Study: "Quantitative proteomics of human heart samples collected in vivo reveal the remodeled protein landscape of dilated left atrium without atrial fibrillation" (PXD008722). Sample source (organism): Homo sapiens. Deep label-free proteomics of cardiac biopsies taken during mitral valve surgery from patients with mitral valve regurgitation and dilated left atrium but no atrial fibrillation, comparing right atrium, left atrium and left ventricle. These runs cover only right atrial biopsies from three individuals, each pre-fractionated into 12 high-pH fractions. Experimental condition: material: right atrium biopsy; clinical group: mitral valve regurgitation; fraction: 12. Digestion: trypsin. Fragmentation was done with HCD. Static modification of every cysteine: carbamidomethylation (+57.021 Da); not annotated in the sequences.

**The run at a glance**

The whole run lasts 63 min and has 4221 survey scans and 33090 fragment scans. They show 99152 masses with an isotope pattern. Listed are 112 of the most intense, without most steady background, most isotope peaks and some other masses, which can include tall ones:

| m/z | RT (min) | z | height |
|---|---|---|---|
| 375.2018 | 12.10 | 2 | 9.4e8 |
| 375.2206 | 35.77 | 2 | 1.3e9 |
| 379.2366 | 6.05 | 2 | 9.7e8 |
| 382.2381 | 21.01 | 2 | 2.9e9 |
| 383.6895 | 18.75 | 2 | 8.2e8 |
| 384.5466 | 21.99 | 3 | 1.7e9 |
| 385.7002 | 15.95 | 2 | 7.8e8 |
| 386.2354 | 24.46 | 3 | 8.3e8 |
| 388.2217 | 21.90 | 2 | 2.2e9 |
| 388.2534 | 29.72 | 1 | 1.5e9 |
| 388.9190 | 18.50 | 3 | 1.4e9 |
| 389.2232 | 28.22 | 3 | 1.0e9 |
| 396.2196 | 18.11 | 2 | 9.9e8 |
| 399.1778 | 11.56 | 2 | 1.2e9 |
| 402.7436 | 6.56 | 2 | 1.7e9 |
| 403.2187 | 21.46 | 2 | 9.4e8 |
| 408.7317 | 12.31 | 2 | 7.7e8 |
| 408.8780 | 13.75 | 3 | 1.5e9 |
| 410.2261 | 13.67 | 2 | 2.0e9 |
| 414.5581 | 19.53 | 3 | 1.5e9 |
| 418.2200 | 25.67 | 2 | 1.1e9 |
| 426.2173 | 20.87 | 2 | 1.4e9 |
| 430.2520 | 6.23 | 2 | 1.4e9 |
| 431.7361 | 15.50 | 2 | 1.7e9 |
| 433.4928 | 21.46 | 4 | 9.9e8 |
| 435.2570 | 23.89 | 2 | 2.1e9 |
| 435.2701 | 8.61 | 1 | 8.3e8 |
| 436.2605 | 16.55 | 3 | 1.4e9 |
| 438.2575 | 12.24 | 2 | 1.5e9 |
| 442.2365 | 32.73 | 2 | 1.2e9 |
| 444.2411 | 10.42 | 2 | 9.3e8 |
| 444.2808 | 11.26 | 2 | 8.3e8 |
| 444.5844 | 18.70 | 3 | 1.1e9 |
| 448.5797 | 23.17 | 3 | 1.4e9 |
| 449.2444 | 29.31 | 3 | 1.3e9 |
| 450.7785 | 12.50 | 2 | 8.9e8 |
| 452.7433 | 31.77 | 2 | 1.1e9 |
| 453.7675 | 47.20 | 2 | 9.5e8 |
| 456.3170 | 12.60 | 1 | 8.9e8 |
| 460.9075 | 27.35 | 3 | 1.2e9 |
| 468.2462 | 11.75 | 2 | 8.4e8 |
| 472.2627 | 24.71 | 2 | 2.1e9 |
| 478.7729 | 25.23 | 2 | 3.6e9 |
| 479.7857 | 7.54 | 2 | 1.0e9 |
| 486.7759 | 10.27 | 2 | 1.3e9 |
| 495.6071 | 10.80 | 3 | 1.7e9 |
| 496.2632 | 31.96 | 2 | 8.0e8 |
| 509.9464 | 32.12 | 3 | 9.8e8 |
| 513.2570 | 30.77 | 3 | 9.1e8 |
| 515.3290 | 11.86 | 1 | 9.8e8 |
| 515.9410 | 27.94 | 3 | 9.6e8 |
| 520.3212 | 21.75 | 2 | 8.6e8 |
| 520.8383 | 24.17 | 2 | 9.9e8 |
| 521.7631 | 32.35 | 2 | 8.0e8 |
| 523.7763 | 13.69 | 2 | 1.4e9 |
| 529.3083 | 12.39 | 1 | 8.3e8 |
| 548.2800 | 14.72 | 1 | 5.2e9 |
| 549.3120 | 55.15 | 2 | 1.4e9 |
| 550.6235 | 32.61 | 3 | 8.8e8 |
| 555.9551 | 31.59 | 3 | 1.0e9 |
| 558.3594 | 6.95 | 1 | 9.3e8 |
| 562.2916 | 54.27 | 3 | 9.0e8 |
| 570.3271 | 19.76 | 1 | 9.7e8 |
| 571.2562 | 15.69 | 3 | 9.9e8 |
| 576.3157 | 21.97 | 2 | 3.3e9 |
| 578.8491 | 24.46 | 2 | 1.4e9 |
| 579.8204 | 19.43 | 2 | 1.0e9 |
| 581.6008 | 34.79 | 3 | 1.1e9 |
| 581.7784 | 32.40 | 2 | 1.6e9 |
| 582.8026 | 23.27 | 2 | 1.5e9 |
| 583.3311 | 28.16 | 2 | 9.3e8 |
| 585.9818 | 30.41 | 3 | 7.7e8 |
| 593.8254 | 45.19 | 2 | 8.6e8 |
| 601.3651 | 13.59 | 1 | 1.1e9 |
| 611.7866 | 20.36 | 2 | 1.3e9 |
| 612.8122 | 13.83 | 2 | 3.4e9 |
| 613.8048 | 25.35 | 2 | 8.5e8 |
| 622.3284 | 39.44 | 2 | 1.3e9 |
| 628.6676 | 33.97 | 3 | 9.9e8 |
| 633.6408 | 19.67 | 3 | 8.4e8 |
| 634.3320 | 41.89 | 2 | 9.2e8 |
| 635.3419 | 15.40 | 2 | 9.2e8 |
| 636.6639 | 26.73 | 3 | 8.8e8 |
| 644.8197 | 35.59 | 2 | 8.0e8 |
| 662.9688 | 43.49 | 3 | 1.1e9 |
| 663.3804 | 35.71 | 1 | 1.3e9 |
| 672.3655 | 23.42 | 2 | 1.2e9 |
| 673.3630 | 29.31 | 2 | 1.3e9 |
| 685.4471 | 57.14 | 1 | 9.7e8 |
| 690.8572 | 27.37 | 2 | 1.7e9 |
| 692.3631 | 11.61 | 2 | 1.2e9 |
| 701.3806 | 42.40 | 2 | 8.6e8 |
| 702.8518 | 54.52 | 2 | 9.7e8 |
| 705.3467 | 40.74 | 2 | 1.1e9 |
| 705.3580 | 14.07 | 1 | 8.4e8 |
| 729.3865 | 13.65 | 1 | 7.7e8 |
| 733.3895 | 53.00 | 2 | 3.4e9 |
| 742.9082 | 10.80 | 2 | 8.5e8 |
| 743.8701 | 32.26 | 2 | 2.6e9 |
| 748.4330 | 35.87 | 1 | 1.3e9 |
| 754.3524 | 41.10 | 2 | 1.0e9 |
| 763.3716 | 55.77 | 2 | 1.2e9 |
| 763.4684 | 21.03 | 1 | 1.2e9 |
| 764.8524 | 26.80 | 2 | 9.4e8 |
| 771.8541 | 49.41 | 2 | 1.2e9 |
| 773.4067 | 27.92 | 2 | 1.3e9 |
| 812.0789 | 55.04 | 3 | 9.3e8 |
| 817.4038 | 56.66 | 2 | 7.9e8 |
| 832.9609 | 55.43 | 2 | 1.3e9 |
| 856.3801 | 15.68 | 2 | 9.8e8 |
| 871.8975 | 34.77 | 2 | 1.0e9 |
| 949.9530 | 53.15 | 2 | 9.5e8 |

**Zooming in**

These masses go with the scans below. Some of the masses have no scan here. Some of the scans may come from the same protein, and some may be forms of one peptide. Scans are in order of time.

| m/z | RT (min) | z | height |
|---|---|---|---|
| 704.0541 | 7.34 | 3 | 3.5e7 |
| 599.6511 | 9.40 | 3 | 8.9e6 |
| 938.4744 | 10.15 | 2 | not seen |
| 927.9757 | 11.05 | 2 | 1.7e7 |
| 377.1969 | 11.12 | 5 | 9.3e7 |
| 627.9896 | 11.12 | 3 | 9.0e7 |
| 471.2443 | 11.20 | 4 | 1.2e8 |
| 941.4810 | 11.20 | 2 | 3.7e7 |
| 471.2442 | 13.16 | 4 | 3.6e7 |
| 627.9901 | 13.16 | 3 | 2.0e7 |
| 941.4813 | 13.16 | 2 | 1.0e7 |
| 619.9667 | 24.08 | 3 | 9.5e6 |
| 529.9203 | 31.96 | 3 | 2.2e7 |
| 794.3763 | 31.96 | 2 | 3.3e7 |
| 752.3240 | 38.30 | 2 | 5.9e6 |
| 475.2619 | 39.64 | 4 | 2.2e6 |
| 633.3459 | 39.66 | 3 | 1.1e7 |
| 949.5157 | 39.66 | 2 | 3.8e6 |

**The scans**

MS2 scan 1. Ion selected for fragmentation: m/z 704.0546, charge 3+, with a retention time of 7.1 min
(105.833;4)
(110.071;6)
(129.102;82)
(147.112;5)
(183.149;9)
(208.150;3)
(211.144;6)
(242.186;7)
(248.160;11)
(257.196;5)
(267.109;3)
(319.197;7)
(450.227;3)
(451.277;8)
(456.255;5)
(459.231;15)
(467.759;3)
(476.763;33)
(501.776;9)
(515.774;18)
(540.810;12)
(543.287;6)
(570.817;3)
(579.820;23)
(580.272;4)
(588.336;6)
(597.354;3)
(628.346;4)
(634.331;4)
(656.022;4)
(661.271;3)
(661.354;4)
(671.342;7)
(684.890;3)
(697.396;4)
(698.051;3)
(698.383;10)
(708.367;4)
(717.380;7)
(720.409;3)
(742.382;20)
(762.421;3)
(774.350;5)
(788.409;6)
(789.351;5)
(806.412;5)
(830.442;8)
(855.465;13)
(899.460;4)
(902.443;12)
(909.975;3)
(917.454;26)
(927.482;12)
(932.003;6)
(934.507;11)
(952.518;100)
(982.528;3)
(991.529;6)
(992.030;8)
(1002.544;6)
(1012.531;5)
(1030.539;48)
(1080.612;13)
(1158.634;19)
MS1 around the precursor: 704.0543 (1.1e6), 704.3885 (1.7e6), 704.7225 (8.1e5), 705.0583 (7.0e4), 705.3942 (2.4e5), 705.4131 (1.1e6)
Assigned peaks: 110.07 is Imm-H, 129.10 is b2^2, 147.11 is y1, 183.15 is int. PL-CO, 211.14 is int. PL, 242.19 is int. IK, 248.16 is y2, 257.20 is b2, 267.11 is int. HE, 319.20 is y3, 450.23 is b8-H2O^2, 451.28 is b4, 456.26 is y4, 459.23 is b8^2, 467.76 is y9-H2O^2, 476.76 is y9^2, 515.77 is b9^2, 540.81 is y10^2, 543.29 is y5, 570.82 is b10-H2O^2, 579.82 is b10^2, 588.34 is b5, 597.35 is y11^2, 628.35 is b11^2, 634.33 is int. PLAQSH, 661.35 is y18^3, 671.34 is y6, 684.89 is b12^2, 697.40 is y13^2, 698.05 is precursor-H2O^3, 698.38 is precursor-NH3^3, 717.38 is b6, 720.41 is b13^2, 742.38 is y7, 788.41 is b7, 830.44 is y15^2, 855.47 is y8, 917.45 is b8, 927.48 is y17^2, 932.00 is b17^2, 934.51 is y9-H2O, 952.52 is y9, 982.53 is b18^2, 991.53 is y18^2, 992.03 is y18^2 13C, 1002.54 is a9, 1012.53 is b9-H2O, 1030.54 is b9, 1080.61 is y10, 1158.63 is b10
Proposed sequence: KKGHHEAEIKPLAQSHATK
Match confidence: tentative, 60%
Next best: KKGHHEAELKPLAQSHATK - tentative, 40%
I/L variants: identical fragment masses.

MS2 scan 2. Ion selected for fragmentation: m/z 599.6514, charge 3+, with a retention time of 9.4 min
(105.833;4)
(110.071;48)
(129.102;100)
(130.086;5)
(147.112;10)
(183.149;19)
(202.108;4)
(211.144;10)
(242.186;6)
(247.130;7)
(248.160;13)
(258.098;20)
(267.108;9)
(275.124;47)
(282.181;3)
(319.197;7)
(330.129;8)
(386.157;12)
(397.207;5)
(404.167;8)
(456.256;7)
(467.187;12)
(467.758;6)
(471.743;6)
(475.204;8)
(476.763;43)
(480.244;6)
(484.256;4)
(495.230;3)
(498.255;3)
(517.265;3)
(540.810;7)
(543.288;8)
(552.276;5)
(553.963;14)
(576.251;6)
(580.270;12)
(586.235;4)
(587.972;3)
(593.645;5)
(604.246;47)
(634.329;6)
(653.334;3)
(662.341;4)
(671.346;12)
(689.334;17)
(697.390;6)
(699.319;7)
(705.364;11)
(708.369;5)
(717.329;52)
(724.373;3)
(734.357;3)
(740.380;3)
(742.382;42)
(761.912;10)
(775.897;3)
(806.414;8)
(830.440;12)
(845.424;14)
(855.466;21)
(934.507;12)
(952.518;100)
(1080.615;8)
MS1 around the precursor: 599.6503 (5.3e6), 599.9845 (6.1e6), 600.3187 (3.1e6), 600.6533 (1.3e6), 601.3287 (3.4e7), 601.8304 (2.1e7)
Assigned peaks: 110.07 is Imm-H, 129.10 is y1-H2O, 130.09 is y1-NH3, 147.11 is y1, 183.15 is int. PL-CO, 211.14 is int. PL, 242.19 is int. IK, 247.13 is a2, 248.16 is y2, 267.11 is int. HE, 275.12 is b2, 282.18 is int. PLA, 319.20 is y3, 330.13 is int. EAE, 386.16 is b3-H2O, 404.17 is b3, 456.26 is y4, 467.19 is int. HEAE, 467.76 is y9-H2O^2, 471.74 is b8^2, 475.20 is b4, 476.76 is y9^2, 540.81 is y10^2, 543.29 is y5, 553.96 is y15^3, 576.25 is a5, 586.24 is b5-H2O, 593.65 is precursor-H2O^3, 604.25 is b5, 634.33 is int. PLAQSH, 653.33 is y6-H2O, 662.34 is b12-H2O^2, 671.35 is y6, 689.33 is a6, 697.39 is y13^2, 699.32 is b6-H2O, 717.33 is b6, 724.37 is y7-H2O, 742.38 is y7, 761.91 is y14^2, 830.44 is y15^2, 845.42 is b7, 855.47 is y8, 934.51 is y9-H2O, 952.52 is y9, 1080.62 is y10
Proposed sequence: HHEAEIKPLAQSHATK
Match confidence: tentative, 50%
Next best: HHEAELKPLAQSHATK - tentative, 50%
I/L variants: identical fragment masses.

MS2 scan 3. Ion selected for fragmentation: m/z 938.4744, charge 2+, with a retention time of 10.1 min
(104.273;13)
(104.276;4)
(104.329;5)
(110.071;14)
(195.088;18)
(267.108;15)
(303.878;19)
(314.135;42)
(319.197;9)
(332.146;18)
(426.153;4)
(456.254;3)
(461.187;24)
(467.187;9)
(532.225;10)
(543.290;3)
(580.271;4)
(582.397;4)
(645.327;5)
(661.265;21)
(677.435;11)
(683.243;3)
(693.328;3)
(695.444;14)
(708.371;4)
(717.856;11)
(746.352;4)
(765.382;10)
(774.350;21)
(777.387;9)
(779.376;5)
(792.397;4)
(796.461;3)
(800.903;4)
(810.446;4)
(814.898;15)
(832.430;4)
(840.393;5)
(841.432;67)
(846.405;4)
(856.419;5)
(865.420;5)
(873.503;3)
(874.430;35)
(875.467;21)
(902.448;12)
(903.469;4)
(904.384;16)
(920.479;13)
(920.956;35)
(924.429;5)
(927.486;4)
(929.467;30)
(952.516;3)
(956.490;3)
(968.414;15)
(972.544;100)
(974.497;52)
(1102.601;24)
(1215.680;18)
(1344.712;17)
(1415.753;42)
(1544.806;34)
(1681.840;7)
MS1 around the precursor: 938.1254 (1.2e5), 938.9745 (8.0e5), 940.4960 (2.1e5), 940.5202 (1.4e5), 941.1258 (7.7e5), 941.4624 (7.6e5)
Assigned peaks: no assignments
Proposed sequence: unassigned

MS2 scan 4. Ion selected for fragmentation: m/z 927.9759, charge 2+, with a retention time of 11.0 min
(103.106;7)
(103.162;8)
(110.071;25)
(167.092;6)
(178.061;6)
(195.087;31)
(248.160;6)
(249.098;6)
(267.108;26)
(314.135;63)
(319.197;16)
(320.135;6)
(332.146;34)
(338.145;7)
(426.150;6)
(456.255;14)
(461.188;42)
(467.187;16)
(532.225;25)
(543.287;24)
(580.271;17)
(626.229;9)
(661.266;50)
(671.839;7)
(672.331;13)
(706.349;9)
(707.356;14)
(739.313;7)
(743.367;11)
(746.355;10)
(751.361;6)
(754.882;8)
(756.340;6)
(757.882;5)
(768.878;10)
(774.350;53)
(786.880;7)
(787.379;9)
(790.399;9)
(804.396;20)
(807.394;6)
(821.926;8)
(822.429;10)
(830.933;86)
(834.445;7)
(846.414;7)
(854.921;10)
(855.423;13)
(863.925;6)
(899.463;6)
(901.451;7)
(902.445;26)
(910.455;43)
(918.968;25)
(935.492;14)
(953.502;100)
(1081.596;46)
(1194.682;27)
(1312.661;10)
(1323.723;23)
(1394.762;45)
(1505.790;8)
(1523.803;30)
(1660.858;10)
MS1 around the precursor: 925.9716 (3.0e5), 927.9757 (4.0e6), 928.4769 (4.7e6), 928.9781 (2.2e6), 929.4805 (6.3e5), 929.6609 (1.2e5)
Assigned peaks: 110.07 is Imm-H, 167.09 is a2, 195.09 is b2, 248.16 is y2, 249.10 is int. HE-H2O, 267.11 is int. HE, 314.14 is b3-H2O, 319.20 is y3, 320.14 is int. HEA-H2O, 332.15 is b3, 338.15 is int. HEA, 456.26 is y4, 461.19 is b4, 467.19 is int. HEAE, 532.23 is b5, 543.29 is y5, 661.27 is b6, 672.33 is y6, 743.37 is y7, 746.36 is a7, 756.34 is b7-H2O, 768.88 is b14^2, 774.35 is b7, 804.40 is b15^2, 821.93 is y15-H2O^2, 822.43 is y15-H2O^2 13C, 830.93 is y15^2, 846.41 is b16-NH3^2, 854.92 is b16^2, 855.42 is b16^2 13C, 899.46 is y16^2, 902.45 is b8, 918.97 is precursor-H2O^2, 935.49 is y9-H2O, 953.50 is y9, 1081.60 is y10, 1194.68 is y11, 1312.66 is b12, 1323.72 is y12, 1394.76 is y13, 1505.79 is y14-H2O, 1523.80 is y14, 1660.86 is y15
Proposed sequence: GHHEAEIKPLAQ(+0.98)SHATK
Match confidence: tentative, 50%
Next best: GHHEAELKPLAQ(+0.98)SHATK - tentative, 50%
I/L variants: identical fragment masses.

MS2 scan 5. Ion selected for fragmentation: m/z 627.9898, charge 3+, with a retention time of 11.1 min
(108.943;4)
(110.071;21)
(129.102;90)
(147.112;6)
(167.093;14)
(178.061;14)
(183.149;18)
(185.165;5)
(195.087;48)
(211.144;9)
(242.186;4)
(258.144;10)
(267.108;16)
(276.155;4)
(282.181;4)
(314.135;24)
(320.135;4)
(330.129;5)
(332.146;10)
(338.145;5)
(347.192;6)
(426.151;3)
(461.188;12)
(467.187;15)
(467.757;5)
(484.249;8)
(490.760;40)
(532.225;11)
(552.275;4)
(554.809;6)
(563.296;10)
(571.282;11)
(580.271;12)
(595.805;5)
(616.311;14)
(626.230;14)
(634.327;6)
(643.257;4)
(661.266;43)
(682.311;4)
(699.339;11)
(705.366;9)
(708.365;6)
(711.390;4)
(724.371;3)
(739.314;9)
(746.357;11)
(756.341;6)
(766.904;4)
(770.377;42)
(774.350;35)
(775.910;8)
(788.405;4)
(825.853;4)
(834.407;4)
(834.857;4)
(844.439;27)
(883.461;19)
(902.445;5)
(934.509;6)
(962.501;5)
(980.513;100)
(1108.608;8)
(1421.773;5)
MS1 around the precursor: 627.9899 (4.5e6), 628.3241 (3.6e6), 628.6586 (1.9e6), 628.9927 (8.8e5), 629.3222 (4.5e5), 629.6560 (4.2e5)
Assigned peaks: 110.07 is Imm-H, 129.10 is y1-H2O, 147.11 is y1, 167.09 is a2, 183.15 is int. PL-CO, 195.09 is b2, 211.14 is int. PL, 242.19 is int. IK, 258.14 is y2-H2O, 267.11 is int. HE, 276.16 is y2, 282.18 is int. PLA, 314.14 is b3-H2O, 320.14 is int. HEA-H2O, 330.13 is int. EAE, 332.15 is b3, 338.15 is int. HEA, 347.19 is y3, 461.19 is b4, 467.19 is int. HEAE, 484.25 is y4, 490.76 is y9^2, 532.23 is b5, 554.81 is y10^2, 563.30 is y15^3, 571.28 is y5, 634.33 is int. PLAQSH, 643.26 is b6-H2O, 661.27 is b6, 682.31 is y6-NH3, 699.34 is y6, 711.39 is y13^2, 746.36 is a7, 756.34 is b7-H2O, 766.90 is y14-H2O^2, 770.38 is y7, 774.35 is b7, 775.91 is y14^2, 844.44 is y15^2, 883.46 is y8, 902.45 is b8, 962.50 is y9-H2O, 980.51 is y9, 1108.61 is y10, 1421.77 is y13
Proposed sequence: GHHEAEIKPLAQSHAT(+27.99)K
Match confidence: tentative, 45%
Next best: GHHEAELKPLAQSHAT(+27.99)K - tentative, 45%
I/L variants: identical fragment masses.

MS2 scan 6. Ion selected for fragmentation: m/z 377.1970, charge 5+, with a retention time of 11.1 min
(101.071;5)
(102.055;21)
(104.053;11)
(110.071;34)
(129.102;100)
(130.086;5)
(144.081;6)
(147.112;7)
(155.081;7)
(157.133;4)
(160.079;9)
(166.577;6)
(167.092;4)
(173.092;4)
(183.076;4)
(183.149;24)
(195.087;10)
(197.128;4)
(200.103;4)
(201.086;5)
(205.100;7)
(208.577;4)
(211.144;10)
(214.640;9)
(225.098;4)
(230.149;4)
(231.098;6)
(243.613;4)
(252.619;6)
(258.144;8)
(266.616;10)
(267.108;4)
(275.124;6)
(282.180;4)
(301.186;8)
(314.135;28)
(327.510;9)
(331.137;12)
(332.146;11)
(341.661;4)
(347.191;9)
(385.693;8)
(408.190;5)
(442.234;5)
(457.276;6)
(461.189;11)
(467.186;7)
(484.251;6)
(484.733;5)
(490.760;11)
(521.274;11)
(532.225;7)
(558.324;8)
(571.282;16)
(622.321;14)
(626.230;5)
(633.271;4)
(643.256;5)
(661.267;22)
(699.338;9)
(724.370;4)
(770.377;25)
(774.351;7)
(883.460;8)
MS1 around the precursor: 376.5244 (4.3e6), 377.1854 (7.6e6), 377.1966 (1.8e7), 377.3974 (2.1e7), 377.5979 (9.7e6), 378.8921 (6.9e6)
Assigned peaks: 101.07 is Imm-Q, 102.06 is Imm-E, 110.07 is Imm-H, 129.10 is y1-H2O, 130.09 is y1-NH3, 147.11 is y1, 166.58 is b3^2, 167.09 is a2, 173.09 is int. EA-CO, 183.08 is int. EA-H2O, 183.15 is int. PL-CO, 195.09 is b2, 200.10 is int. AQ, 201.09 is int. EA, 211.14 is int. PL, 225.10 is int. SH, 231.10 is b4^2, 258.14 is y2-H2O, 266.62 is b5^2, 267.11 is int. HE, 275.12 is int. HH, 282.18 is int. PLA, 314.14 is b3-H2O, 327.51 is y9^3, 331.14 is b6^2, 332.15 is b3, 341.66 is y6-NH3^2, 347.19 is y3, 385.69 is y7^2, 442.23 is y8^2, 461.19 is b4, 467.19 is int. HEAE, 484.25 is y4, 490.76 is y9^2, 532.23 is b5, 571.28 is y5, 633.27 is a6, 643.26 is b6-H2O, 661.27 is b6, 699.34 is y6, 770.38 is y7, 774.35 is b7, 883.46 is y8
Proposed sequence: GHHEAEIKPLAQSHAT(+27.99)K
Match confidence: tentative, 45%
Next best: GHHEAELKPLAQSHAT(+27.99)K - tentative, 45%; something else - speculative, 10%
I/L variants: identical fragment masses.

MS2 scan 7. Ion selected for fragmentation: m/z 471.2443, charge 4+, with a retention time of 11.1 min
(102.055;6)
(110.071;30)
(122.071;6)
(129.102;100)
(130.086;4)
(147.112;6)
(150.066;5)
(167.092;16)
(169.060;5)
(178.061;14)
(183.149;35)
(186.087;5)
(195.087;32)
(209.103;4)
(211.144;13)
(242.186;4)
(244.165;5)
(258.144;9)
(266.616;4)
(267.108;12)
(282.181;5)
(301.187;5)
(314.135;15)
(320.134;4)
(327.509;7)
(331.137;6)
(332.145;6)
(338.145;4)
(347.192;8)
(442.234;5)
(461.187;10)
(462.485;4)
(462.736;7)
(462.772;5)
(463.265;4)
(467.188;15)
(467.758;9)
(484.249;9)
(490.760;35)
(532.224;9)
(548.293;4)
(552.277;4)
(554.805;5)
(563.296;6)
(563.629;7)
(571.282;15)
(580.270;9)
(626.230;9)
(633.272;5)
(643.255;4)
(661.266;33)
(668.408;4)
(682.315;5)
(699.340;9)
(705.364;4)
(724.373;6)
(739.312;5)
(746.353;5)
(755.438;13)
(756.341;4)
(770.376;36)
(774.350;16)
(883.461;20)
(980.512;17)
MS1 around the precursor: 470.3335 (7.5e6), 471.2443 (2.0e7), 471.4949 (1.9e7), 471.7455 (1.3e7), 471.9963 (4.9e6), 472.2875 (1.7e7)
Assigned peaks: 102.06 is Imm-E, 110.07 is Imm-H, 129.10 is y1-H2O, 130.09 is y1-NH3, 147.11 is y1, 167.09 is a2, 183.15 is int. PL-CO, 195.09 is b2, 209.10 is int. HA, 211.14 is int. PL, 242.19 is int. IK, 258.14 is y2-H2O, 266.62 is b5^2, 267.11 is int. HE, 282.18 is int. PLA, 314.14 is b3-H2O, 320.13 is int. HEA-H2O, 327.51 is y9^3, 331.14 is b6^2, 332.15 is b3, 338.15 is int. HEA, 347.19 is y3, 442.23 is y8^2, 461.19 is b4, 467.19 is int. HEAE, 484.25 is y4, 490.76 is y9^2, 532.22 is b5, 554.81 is y10^2, 563.30 is y15^3, 563.63 is y15^3 13C, 571.28 is y5, 633.27 is a6, 643.26 is b6-H2O, 661.27 is b6, 682.32 is y6-NH3, 699.34 is y6, 746.35 is a7, 756.34 is b7-H2O, 770.38 is y7, 774.35 is b7, 883.46 is y8, 980.51 is y9
Proposed sequence: GHHEAEIKPLAQSHAT(+27.99)K
Match confidence: tentative, 45%
Next best: GHHEAELKPLAQSHAT(+27.99)K - tentative, 45%
I/L variants: identical fragment masses.

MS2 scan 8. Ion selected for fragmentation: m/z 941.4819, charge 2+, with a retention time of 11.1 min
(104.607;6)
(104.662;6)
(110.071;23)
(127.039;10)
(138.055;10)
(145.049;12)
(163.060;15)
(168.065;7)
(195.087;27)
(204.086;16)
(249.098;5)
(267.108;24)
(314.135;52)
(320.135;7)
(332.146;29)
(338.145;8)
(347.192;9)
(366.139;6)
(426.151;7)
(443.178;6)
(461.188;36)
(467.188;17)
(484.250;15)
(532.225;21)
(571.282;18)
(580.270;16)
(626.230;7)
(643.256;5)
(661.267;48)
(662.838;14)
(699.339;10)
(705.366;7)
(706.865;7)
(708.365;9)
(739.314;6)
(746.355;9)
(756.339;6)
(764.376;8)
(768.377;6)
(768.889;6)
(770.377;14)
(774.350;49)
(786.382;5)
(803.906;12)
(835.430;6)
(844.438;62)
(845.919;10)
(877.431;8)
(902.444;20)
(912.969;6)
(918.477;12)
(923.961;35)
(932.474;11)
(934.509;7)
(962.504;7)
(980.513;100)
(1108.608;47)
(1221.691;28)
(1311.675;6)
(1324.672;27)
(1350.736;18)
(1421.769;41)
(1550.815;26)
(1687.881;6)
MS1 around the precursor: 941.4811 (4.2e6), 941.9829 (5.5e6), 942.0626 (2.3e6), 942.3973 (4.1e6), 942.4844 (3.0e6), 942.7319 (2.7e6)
Assigned peaks: 110.07 is Imm-H, 195.09 is b2, 249.10 is int. HE-H2O, 267.11 is int. HE, 314.14 is b3-H2O, 320.14 is int. HEA-H2O, 332.15 is b3, 338.15 is int. HEA, 347.19 is y3, 443.18 is b4-H2O, 461.19 is b4, 467.19 is int. HEAE, 484.25 is y4, 532.23 is b5, 571.28 is y5, 643.26 is b6-H2O, 661.27 is b6, 699.34 is y6, 746.36 is a7, 756.34 is b7-H2O, 770.38 is y7, 774.35 is b7, 803.91 is b15^2, 835.43 is y15-H2O^2, 844.44 is y15^2, 902.44 is b8, 912.97 is y16^2, 932.47 is precursor-H2O^2, 962.50 is y9-H2O, 980.51 is y9, 1108.61 is y10, 1221.69 is y11, 1311.68 is b12, 1350.74 is y12, 1421.77 is y13, 1550.82 is y14, 1687.88 is y15
Proposed sequence: GHHEAEIKPLAQSHAT(+27.99)K
Match confidence: tentative, 45%
Next best: GHHEAELKPLAQSHAT(+27.99)K - tentative, 45%
I/L variants: identical fragment masses.

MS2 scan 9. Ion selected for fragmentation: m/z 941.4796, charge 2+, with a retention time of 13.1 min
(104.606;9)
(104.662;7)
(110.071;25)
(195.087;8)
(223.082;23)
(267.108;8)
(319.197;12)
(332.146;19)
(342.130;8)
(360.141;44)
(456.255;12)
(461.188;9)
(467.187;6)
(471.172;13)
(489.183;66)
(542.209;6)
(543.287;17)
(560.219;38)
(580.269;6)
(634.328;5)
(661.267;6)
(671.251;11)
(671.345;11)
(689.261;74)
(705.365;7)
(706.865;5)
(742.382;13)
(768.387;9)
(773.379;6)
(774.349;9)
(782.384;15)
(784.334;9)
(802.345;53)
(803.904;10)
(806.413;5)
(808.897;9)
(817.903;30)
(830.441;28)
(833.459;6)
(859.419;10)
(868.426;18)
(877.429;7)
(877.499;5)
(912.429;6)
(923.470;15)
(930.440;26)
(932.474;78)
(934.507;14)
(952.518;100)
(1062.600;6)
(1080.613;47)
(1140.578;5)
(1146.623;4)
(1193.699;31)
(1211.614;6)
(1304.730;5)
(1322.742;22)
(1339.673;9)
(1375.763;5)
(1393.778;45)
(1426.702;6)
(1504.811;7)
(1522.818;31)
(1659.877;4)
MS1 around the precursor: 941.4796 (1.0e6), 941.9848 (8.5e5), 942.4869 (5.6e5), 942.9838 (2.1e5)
Assigned peaks: 110.07 is Imm-H, 195.09 is a2, 223.08 is b2, 267.11 is int. HE, 319.20 is y3, 332.15 is a3, 342.13 is b3-H2O, 360.14 is b3, 456.26 is y4, 461.19 is a4, 467.19 is int. HEAE, 471.17 is b4-H2O, 489.18 is b4, 542.21 is b5-H2O, 543.29 is y5, 560.22 is b5, 634.33 is int. PLAQSH, 661.27 is a6, 671.25 is b6-H2O, 671.35 is y6, 689.26 is b6, 742.38 is y7, 773.38 is b14-H2O^2, 774.35 is a7, 782.38 is b14^2, 784.33 is b7-H2O, 802.35 is b7, 808.90 is b15-H2O^2, 817.90 is b15^2, 830.44 is y15^2, 859.42 is b16-H2O^2, 868.43 is b16^2, 912.43 is b8-H2O, 930.44 is b8, 932.47 is precursor-H2O^2, 934.51 is y9-H2O, 952.52 is y9, 1062.60 is y10-H2O, 1080.61 is y10, 1140.58 is b10, 1193.70 is y11, 1211.61 is b11, 1304.73 is y12-H2O, 1322.74 is y12, 1339.67 is b12, 1375.76 is y13-H2O, 1393.78 is y13, 1426.70 is b13, 1504.81 is y14-H2O, 1522.82 is y14, 1659.88 is y15
Proposed sequence: (+27.99)-GHHEAEIKPLAQSHATK
Match confidence: tentative, 45%
Next best: (+27.99)-GHHEAELKPLAQSHATK - tentative, 45%; something else - speculative, 10%
I/L variants: identical fragment masses.

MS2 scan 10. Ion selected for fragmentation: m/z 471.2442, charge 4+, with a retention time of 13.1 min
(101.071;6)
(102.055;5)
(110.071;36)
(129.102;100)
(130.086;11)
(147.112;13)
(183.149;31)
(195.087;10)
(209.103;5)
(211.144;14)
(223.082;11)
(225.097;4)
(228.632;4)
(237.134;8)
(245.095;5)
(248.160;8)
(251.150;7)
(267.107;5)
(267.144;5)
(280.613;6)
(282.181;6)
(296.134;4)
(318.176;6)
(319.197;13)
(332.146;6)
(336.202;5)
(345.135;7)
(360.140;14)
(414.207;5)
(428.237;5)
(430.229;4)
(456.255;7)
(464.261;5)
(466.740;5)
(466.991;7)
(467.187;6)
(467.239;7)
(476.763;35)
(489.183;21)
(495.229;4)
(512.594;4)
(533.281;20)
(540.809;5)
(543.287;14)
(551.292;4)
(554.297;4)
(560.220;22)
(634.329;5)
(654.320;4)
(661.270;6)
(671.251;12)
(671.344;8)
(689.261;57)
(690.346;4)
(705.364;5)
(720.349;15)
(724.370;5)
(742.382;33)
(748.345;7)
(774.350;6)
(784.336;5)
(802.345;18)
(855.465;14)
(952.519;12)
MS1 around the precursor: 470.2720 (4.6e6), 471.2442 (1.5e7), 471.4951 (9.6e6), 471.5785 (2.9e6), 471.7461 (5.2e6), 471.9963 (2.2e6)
Assigned peaks: 101.07 is Imm-Q, 102.06 is Imm-E, 110.07 is Imm-H, 129.10 is y1-H2O, 130.09 is y1-NH3, 147.11 is y1, 183.15 is int. PL-CO, 195.09 is a2, 209.10 is int. HA, 211.14 is int. PL, 223.08 is b2, 225.10 is int. SH, 228.63 is y4^2, 245.10 is b4^2, 248.16 is y2, 267.11 is int. HE, 280.61 is b5^2, 282.18 is int. PLA, 296.13 is int. SHA, 318.18 is y9^3, 319.20 is y3, 332.15 is a3, 345.14 is b6^2, 360.14 is b3, 428.24 is y8^2, 456.26 is y4, 466.74 is precursor-H2O^4, 466.99 is precursor-NH3^4, 467.19 is int. HEAE, 467.24 is precursor-NH3^4 13C, 476.76 is y9^2, 489.18 is b4, 540.81 is y10^2, 543.29 is y5, 560.22 is b5, 634.33 is int. PLAQSH, 654.32 is y6-NH3, 661.27 is a6, 671.25 is b6-H2O, 671.34 is y6, 689.26 is b6, 724.37 is y7-H2O, 742.38 is y7, 774.35 is a7, 784.34 is b7-H2O, 802.35 is b7, 855.47 is y8, 952.52 is y9
Proposed sequence: (+27.99)-GHHEAEIKPLAQSHATK
Match confidence: tentative, 45%
Next best: (+27.99)-GHHEAELKPLAQSHATK - tentative, 45%
I/L variants: identical fragment masses.

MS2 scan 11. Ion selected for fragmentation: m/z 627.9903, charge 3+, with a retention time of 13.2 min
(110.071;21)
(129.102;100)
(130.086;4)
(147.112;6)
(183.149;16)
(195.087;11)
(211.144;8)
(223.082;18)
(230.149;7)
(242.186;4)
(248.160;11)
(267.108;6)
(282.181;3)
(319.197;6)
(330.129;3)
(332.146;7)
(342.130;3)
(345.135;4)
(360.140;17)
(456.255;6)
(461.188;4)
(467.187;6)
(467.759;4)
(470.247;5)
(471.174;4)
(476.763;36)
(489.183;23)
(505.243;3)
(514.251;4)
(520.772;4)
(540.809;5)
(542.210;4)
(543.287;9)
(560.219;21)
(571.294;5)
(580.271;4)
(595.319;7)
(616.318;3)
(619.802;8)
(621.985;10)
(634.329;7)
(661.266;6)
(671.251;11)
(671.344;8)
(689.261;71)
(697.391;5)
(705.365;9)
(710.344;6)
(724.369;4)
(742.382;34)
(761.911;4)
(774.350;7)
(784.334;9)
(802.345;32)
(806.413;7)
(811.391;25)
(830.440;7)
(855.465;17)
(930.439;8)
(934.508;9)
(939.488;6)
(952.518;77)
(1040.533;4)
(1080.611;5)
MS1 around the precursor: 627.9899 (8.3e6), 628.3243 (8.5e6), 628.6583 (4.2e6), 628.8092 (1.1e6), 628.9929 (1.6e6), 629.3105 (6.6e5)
Assigned peaks: 110.07 is Imm-H, 129.10 is y1-H2O, 130.09 is y1-NH3, 147.11 is y1, 183.15 is int. PL-CO, 195.09 is a2, 211.14 is int. PL, 223.08 is b2, 230.15 is y2-H2O, 242.19 is int. IK, 248.16 is y2, 267.11 is int. HE, 282.18 is int. PLA, 319.20 is y3, 330.13 is int. EAE, 332.15 is a3, 342.13 is b3-H2O, 345.14 is b6^2, 360.14 is b3, 456.26 is y4, 461.19 is a4, 467.19 is int. HEAE, 467.76 is y9-H2O^2, 471.17 is b4-H2O, 476.76 is y9^2, 489.18 is b4, 505.24 is b9-H2O^2, 514.25 is b9^2, 540.81 is y10^2, 542.21 is b5-H2O, 543.29 is y5, 560.22 is b5, 621.99 is precursor-H2O^3, 634.33 is int. PLAQSH, 661.27 is a6, 671.25 is b6-H2O, 671.34 is y6, 689.26 is b6, 697.39 is y13^2, 724.37 is y7-H2O, 742.38 is y7, 761.91 is y14^2, 774.35 is a7, 784.33 is b7-H2O, 802.35 is b7, 830.44 is y15^2, 855.47 is y8, 930.44 is b8, 934.51 is y9-H2O, 952.52 is y9, 1080.61 is y10
Proposed sequence: (+27.99)-GHHEAEIKPLAQSHATK
Match confidence: tentative, 45%
Next best: (+27.99)-GHHEAELKPLAQSHATK - tentative, 45%
I/L variants: identical fragment masses.

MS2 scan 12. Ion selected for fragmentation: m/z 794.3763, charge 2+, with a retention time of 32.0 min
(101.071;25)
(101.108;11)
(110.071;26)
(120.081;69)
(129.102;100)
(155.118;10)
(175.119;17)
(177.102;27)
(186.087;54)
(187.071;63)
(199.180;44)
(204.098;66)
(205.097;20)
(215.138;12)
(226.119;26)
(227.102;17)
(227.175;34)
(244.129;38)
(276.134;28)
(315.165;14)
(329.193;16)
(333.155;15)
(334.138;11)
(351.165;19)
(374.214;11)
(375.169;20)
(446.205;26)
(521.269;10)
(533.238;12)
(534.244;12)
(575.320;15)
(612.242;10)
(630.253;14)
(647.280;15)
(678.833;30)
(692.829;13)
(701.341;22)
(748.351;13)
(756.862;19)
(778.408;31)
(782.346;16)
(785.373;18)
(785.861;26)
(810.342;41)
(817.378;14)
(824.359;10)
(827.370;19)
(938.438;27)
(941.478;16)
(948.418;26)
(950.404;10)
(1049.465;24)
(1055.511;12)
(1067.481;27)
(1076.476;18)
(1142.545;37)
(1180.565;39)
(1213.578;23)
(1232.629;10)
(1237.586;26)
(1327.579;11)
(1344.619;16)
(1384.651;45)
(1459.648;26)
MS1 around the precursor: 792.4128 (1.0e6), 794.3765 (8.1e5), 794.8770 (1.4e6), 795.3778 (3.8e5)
Assigned peaks: 101.07 is Imm-Q, 101.11 is a1, 120.08 is Imm-F, 177.10 is int. GF-CO, 186.09 is y2-H2O, 187.07 is y2-NH3, 204.10 is y2, 205.10 is int. GF, 226.12 is b2-H2O, 227.10 is b2-NH3, 244.13 is b2, 276.13 is int. FQ, 333.16 is y3-H2O, 334.14 is y3-NH3, 351.17 is y3, 375.17 is b3, 446.21 is b4, 521.27 is y5, 533.24 is b5, 534.24 is b9^2, 630.25 is b6-NH3, 647.28 is b6, 692.83 is b12^2, 748.35 is b13-NH3^2, 756.86 is b13^2, 778.41 is y7, 782.35 is a7, 785.37 is precursor-H2O^2, 785.86 is precursor-NH3^2, 810.34 is b7, 938.44 is b8, 941.48 is y8, 1049.47 is b9-H2O, 1055.51 is y9, 1067.48 is b9, 1142.55 is y10, 1180.57 is b10, 1213.58 is y11, 1237.59 is b11, 1344.62 is y12, 1384.65 is b12, 1459.65 is y13
Proposed sequence: KDMASNYKELGFQG
Match confidence: firm, 99%

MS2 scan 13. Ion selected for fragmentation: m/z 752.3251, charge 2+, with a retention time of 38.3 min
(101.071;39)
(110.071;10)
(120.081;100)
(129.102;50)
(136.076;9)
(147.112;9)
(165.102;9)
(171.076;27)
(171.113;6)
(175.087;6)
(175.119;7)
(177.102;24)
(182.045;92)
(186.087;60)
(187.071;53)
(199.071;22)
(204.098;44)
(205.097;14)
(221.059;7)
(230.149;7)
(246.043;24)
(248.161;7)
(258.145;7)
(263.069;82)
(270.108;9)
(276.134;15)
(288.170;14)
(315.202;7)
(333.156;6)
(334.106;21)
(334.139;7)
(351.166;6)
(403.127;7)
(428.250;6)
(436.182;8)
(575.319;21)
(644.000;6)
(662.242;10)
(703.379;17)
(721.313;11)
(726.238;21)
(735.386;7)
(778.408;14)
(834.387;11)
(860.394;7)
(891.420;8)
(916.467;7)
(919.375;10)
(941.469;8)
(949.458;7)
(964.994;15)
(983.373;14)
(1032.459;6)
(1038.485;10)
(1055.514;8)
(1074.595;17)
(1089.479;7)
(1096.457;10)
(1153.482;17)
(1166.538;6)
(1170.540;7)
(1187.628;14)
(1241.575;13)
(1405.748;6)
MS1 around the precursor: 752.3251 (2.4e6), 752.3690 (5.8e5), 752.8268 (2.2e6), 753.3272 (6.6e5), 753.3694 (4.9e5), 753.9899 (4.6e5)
Relative to scan 12, the neutral mass is about 84.10 Da lighter. Shared peaks include scan 12's y2, y3, y7, y8 and y9. Shifted by that mass: scan 12's b7 to 726.24 (b6 here), b9 to 983.37 (b8 here), b10 to 1096.46 (b9 here), b11 to 1153.48 (b10 here).
Assigned peaks: 101.07 is Imm-Q, 120.08 is Imm-F, 136.08 is Imm-Y, 186.09 is y2-H2O, 187.07 is y2-NH3, 199.07 is b2-CH4SO, 204.10 is y2, 263.07 is b2, 270.11 is b3-CH4SO, 333.16 is y3-H2O, 334.11 is b3, 334.14 is y3-NH3, 351.17 is y3, 428.25 is int. KELG, 662.24 is b6-CH4SO, 726.24 is b6, 778.41 is y7, 919.38 is b8-CH4SO, 941.47 is y8, 983.37 is b8, 1032.46 is b9-CH4SO, 1038.49 is y9-NH3, 1055.51 is y9, 1089.48 is b10-CH4SO, 1096.46 is b9, 1153.48 is b10, 1170.54 is y10, 1241.58 is y11
Proposed sequence: DM(+15.99)AS(+27.99)NYKELGFQG
Match confidence: good, 90%

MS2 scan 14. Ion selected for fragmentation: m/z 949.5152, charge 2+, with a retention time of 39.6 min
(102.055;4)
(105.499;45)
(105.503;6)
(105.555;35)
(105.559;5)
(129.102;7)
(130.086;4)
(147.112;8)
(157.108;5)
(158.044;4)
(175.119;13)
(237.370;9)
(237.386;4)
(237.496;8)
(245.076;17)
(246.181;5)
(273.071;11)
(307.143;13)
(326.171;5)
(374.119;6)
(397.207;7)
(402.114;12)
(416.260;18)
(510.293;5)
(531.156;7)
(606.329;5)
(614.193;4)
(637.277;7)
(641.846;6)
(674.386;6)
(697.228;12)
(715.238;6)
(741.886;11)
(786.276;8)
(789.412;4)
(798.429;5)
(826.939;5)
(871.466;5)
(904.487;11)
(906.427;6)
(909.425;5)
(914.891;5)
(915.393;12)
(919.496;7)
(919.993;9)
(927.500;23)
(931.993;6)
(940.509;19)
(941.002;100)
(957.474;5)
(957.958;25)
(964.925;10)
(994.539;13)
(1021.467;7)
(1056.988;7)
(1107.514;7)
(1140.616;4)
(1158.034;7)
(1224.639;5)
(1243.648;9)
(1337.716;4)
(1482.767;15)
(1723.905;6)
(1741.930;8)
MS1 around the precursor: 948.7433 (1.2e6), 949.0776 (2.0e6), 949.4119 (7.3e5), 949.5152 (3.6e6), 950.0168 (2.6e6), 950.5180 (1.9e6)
Assigned peaks: 102.06 is Imm-E, 157.11 is y1-H2O, 175.12 is y1, 416.26 is y4, 606.33 is b11^2, 641.85 is b12^2, 741.89 is b14^2, 798.43 is b15^2, 826.94 is b16^2, 871.47 is y17^2, 904.49 is b8, 940.51 is precursor-H2O^2, 941.00 is precursor-NH3^2, 994.54 is y10, 1140.62 is b10, 1224.64 is y12, 1337.72 is y13, 1482.77 is b14, 1723.91 is b17, 1741.93 is y17
Proposed sequence: RFGTVLTEHVAAAELGAR
Match confidence: firm, 99%

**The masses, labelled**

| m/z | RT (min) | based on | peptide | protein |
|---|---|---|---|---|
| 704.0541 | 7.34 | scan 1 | KKGHHEAEIKPLAQSHATK (I or L uncertain) | MB |
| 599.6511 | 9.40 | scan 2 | HHEAEIKPLAQSHATK (I or L uncertain) | MB |
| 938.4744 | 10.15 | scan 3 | unknown | - |
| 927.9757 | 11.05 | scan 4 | GHHEAEIKPLAQ(+0.98)SHATK (I or L uncertain) | MB |
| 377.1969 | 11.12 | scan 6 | GHHEAEIKPLAQSHAT(+27.99)K (I or L uncertain) | MB |
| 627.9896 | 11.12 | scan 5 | GHHEAEIKPLAQSHAT(+27.99)K (I or L uncertain) | MB |
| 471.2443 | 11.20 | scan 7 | GHHEAEIKPLAQSHAT(+27.99)K (I or L uncertain) | MB |
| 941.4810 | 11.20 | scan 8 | GHHEAEIKPLAQSHAT(+27.99)K (I or L uncertain) | MB |
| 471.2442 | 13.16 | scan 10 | (+27.99)-GHHEAEIKPLAQSHATK (I or L uncertain) | MB |
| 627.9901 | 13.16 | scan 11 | (+27.99)-GHHEAEIKPLAQSHATK (I or L uncertain) | MB |
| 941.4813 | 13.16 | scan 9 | (+27.99)-GHHEAEIKPLAQSHATK (I or L uncertain) | MB |
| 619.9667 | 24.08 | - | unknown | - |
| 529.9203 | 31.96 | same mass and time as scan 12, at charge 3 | KDMASNYKELGFQG | MB |
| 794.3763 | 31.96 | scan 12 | KDMASNYKELGFQG | MB |
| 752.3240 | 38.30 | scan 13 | DM(+15.99)AS(+27.99)NYKELGFQG | MB |
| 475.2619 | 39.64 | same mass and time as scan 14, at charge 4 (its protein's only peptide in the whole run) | RFGTVLTEHVAAAELGAR | DNPH1 (rests on one peptide) |
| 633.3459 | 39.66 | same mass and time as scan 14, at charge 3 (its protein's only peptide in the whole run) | RFGTVLTEHVAAAELGAR | DNPH1 (rests on one peptide) |
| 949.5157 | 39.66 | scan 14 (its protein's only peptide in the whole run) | RFGTVLTEHVAAAELGAR | DNPH1 (rests on one peptide) |

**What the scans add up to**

- Scans 1, 2, 4, 5, 6, 7, 8, 9, 10, 11, 12 and 13: 5 peptides of Myoglobin (MB, P02144). These scans cover residues 79-97 and 141-154 of its 154 residues.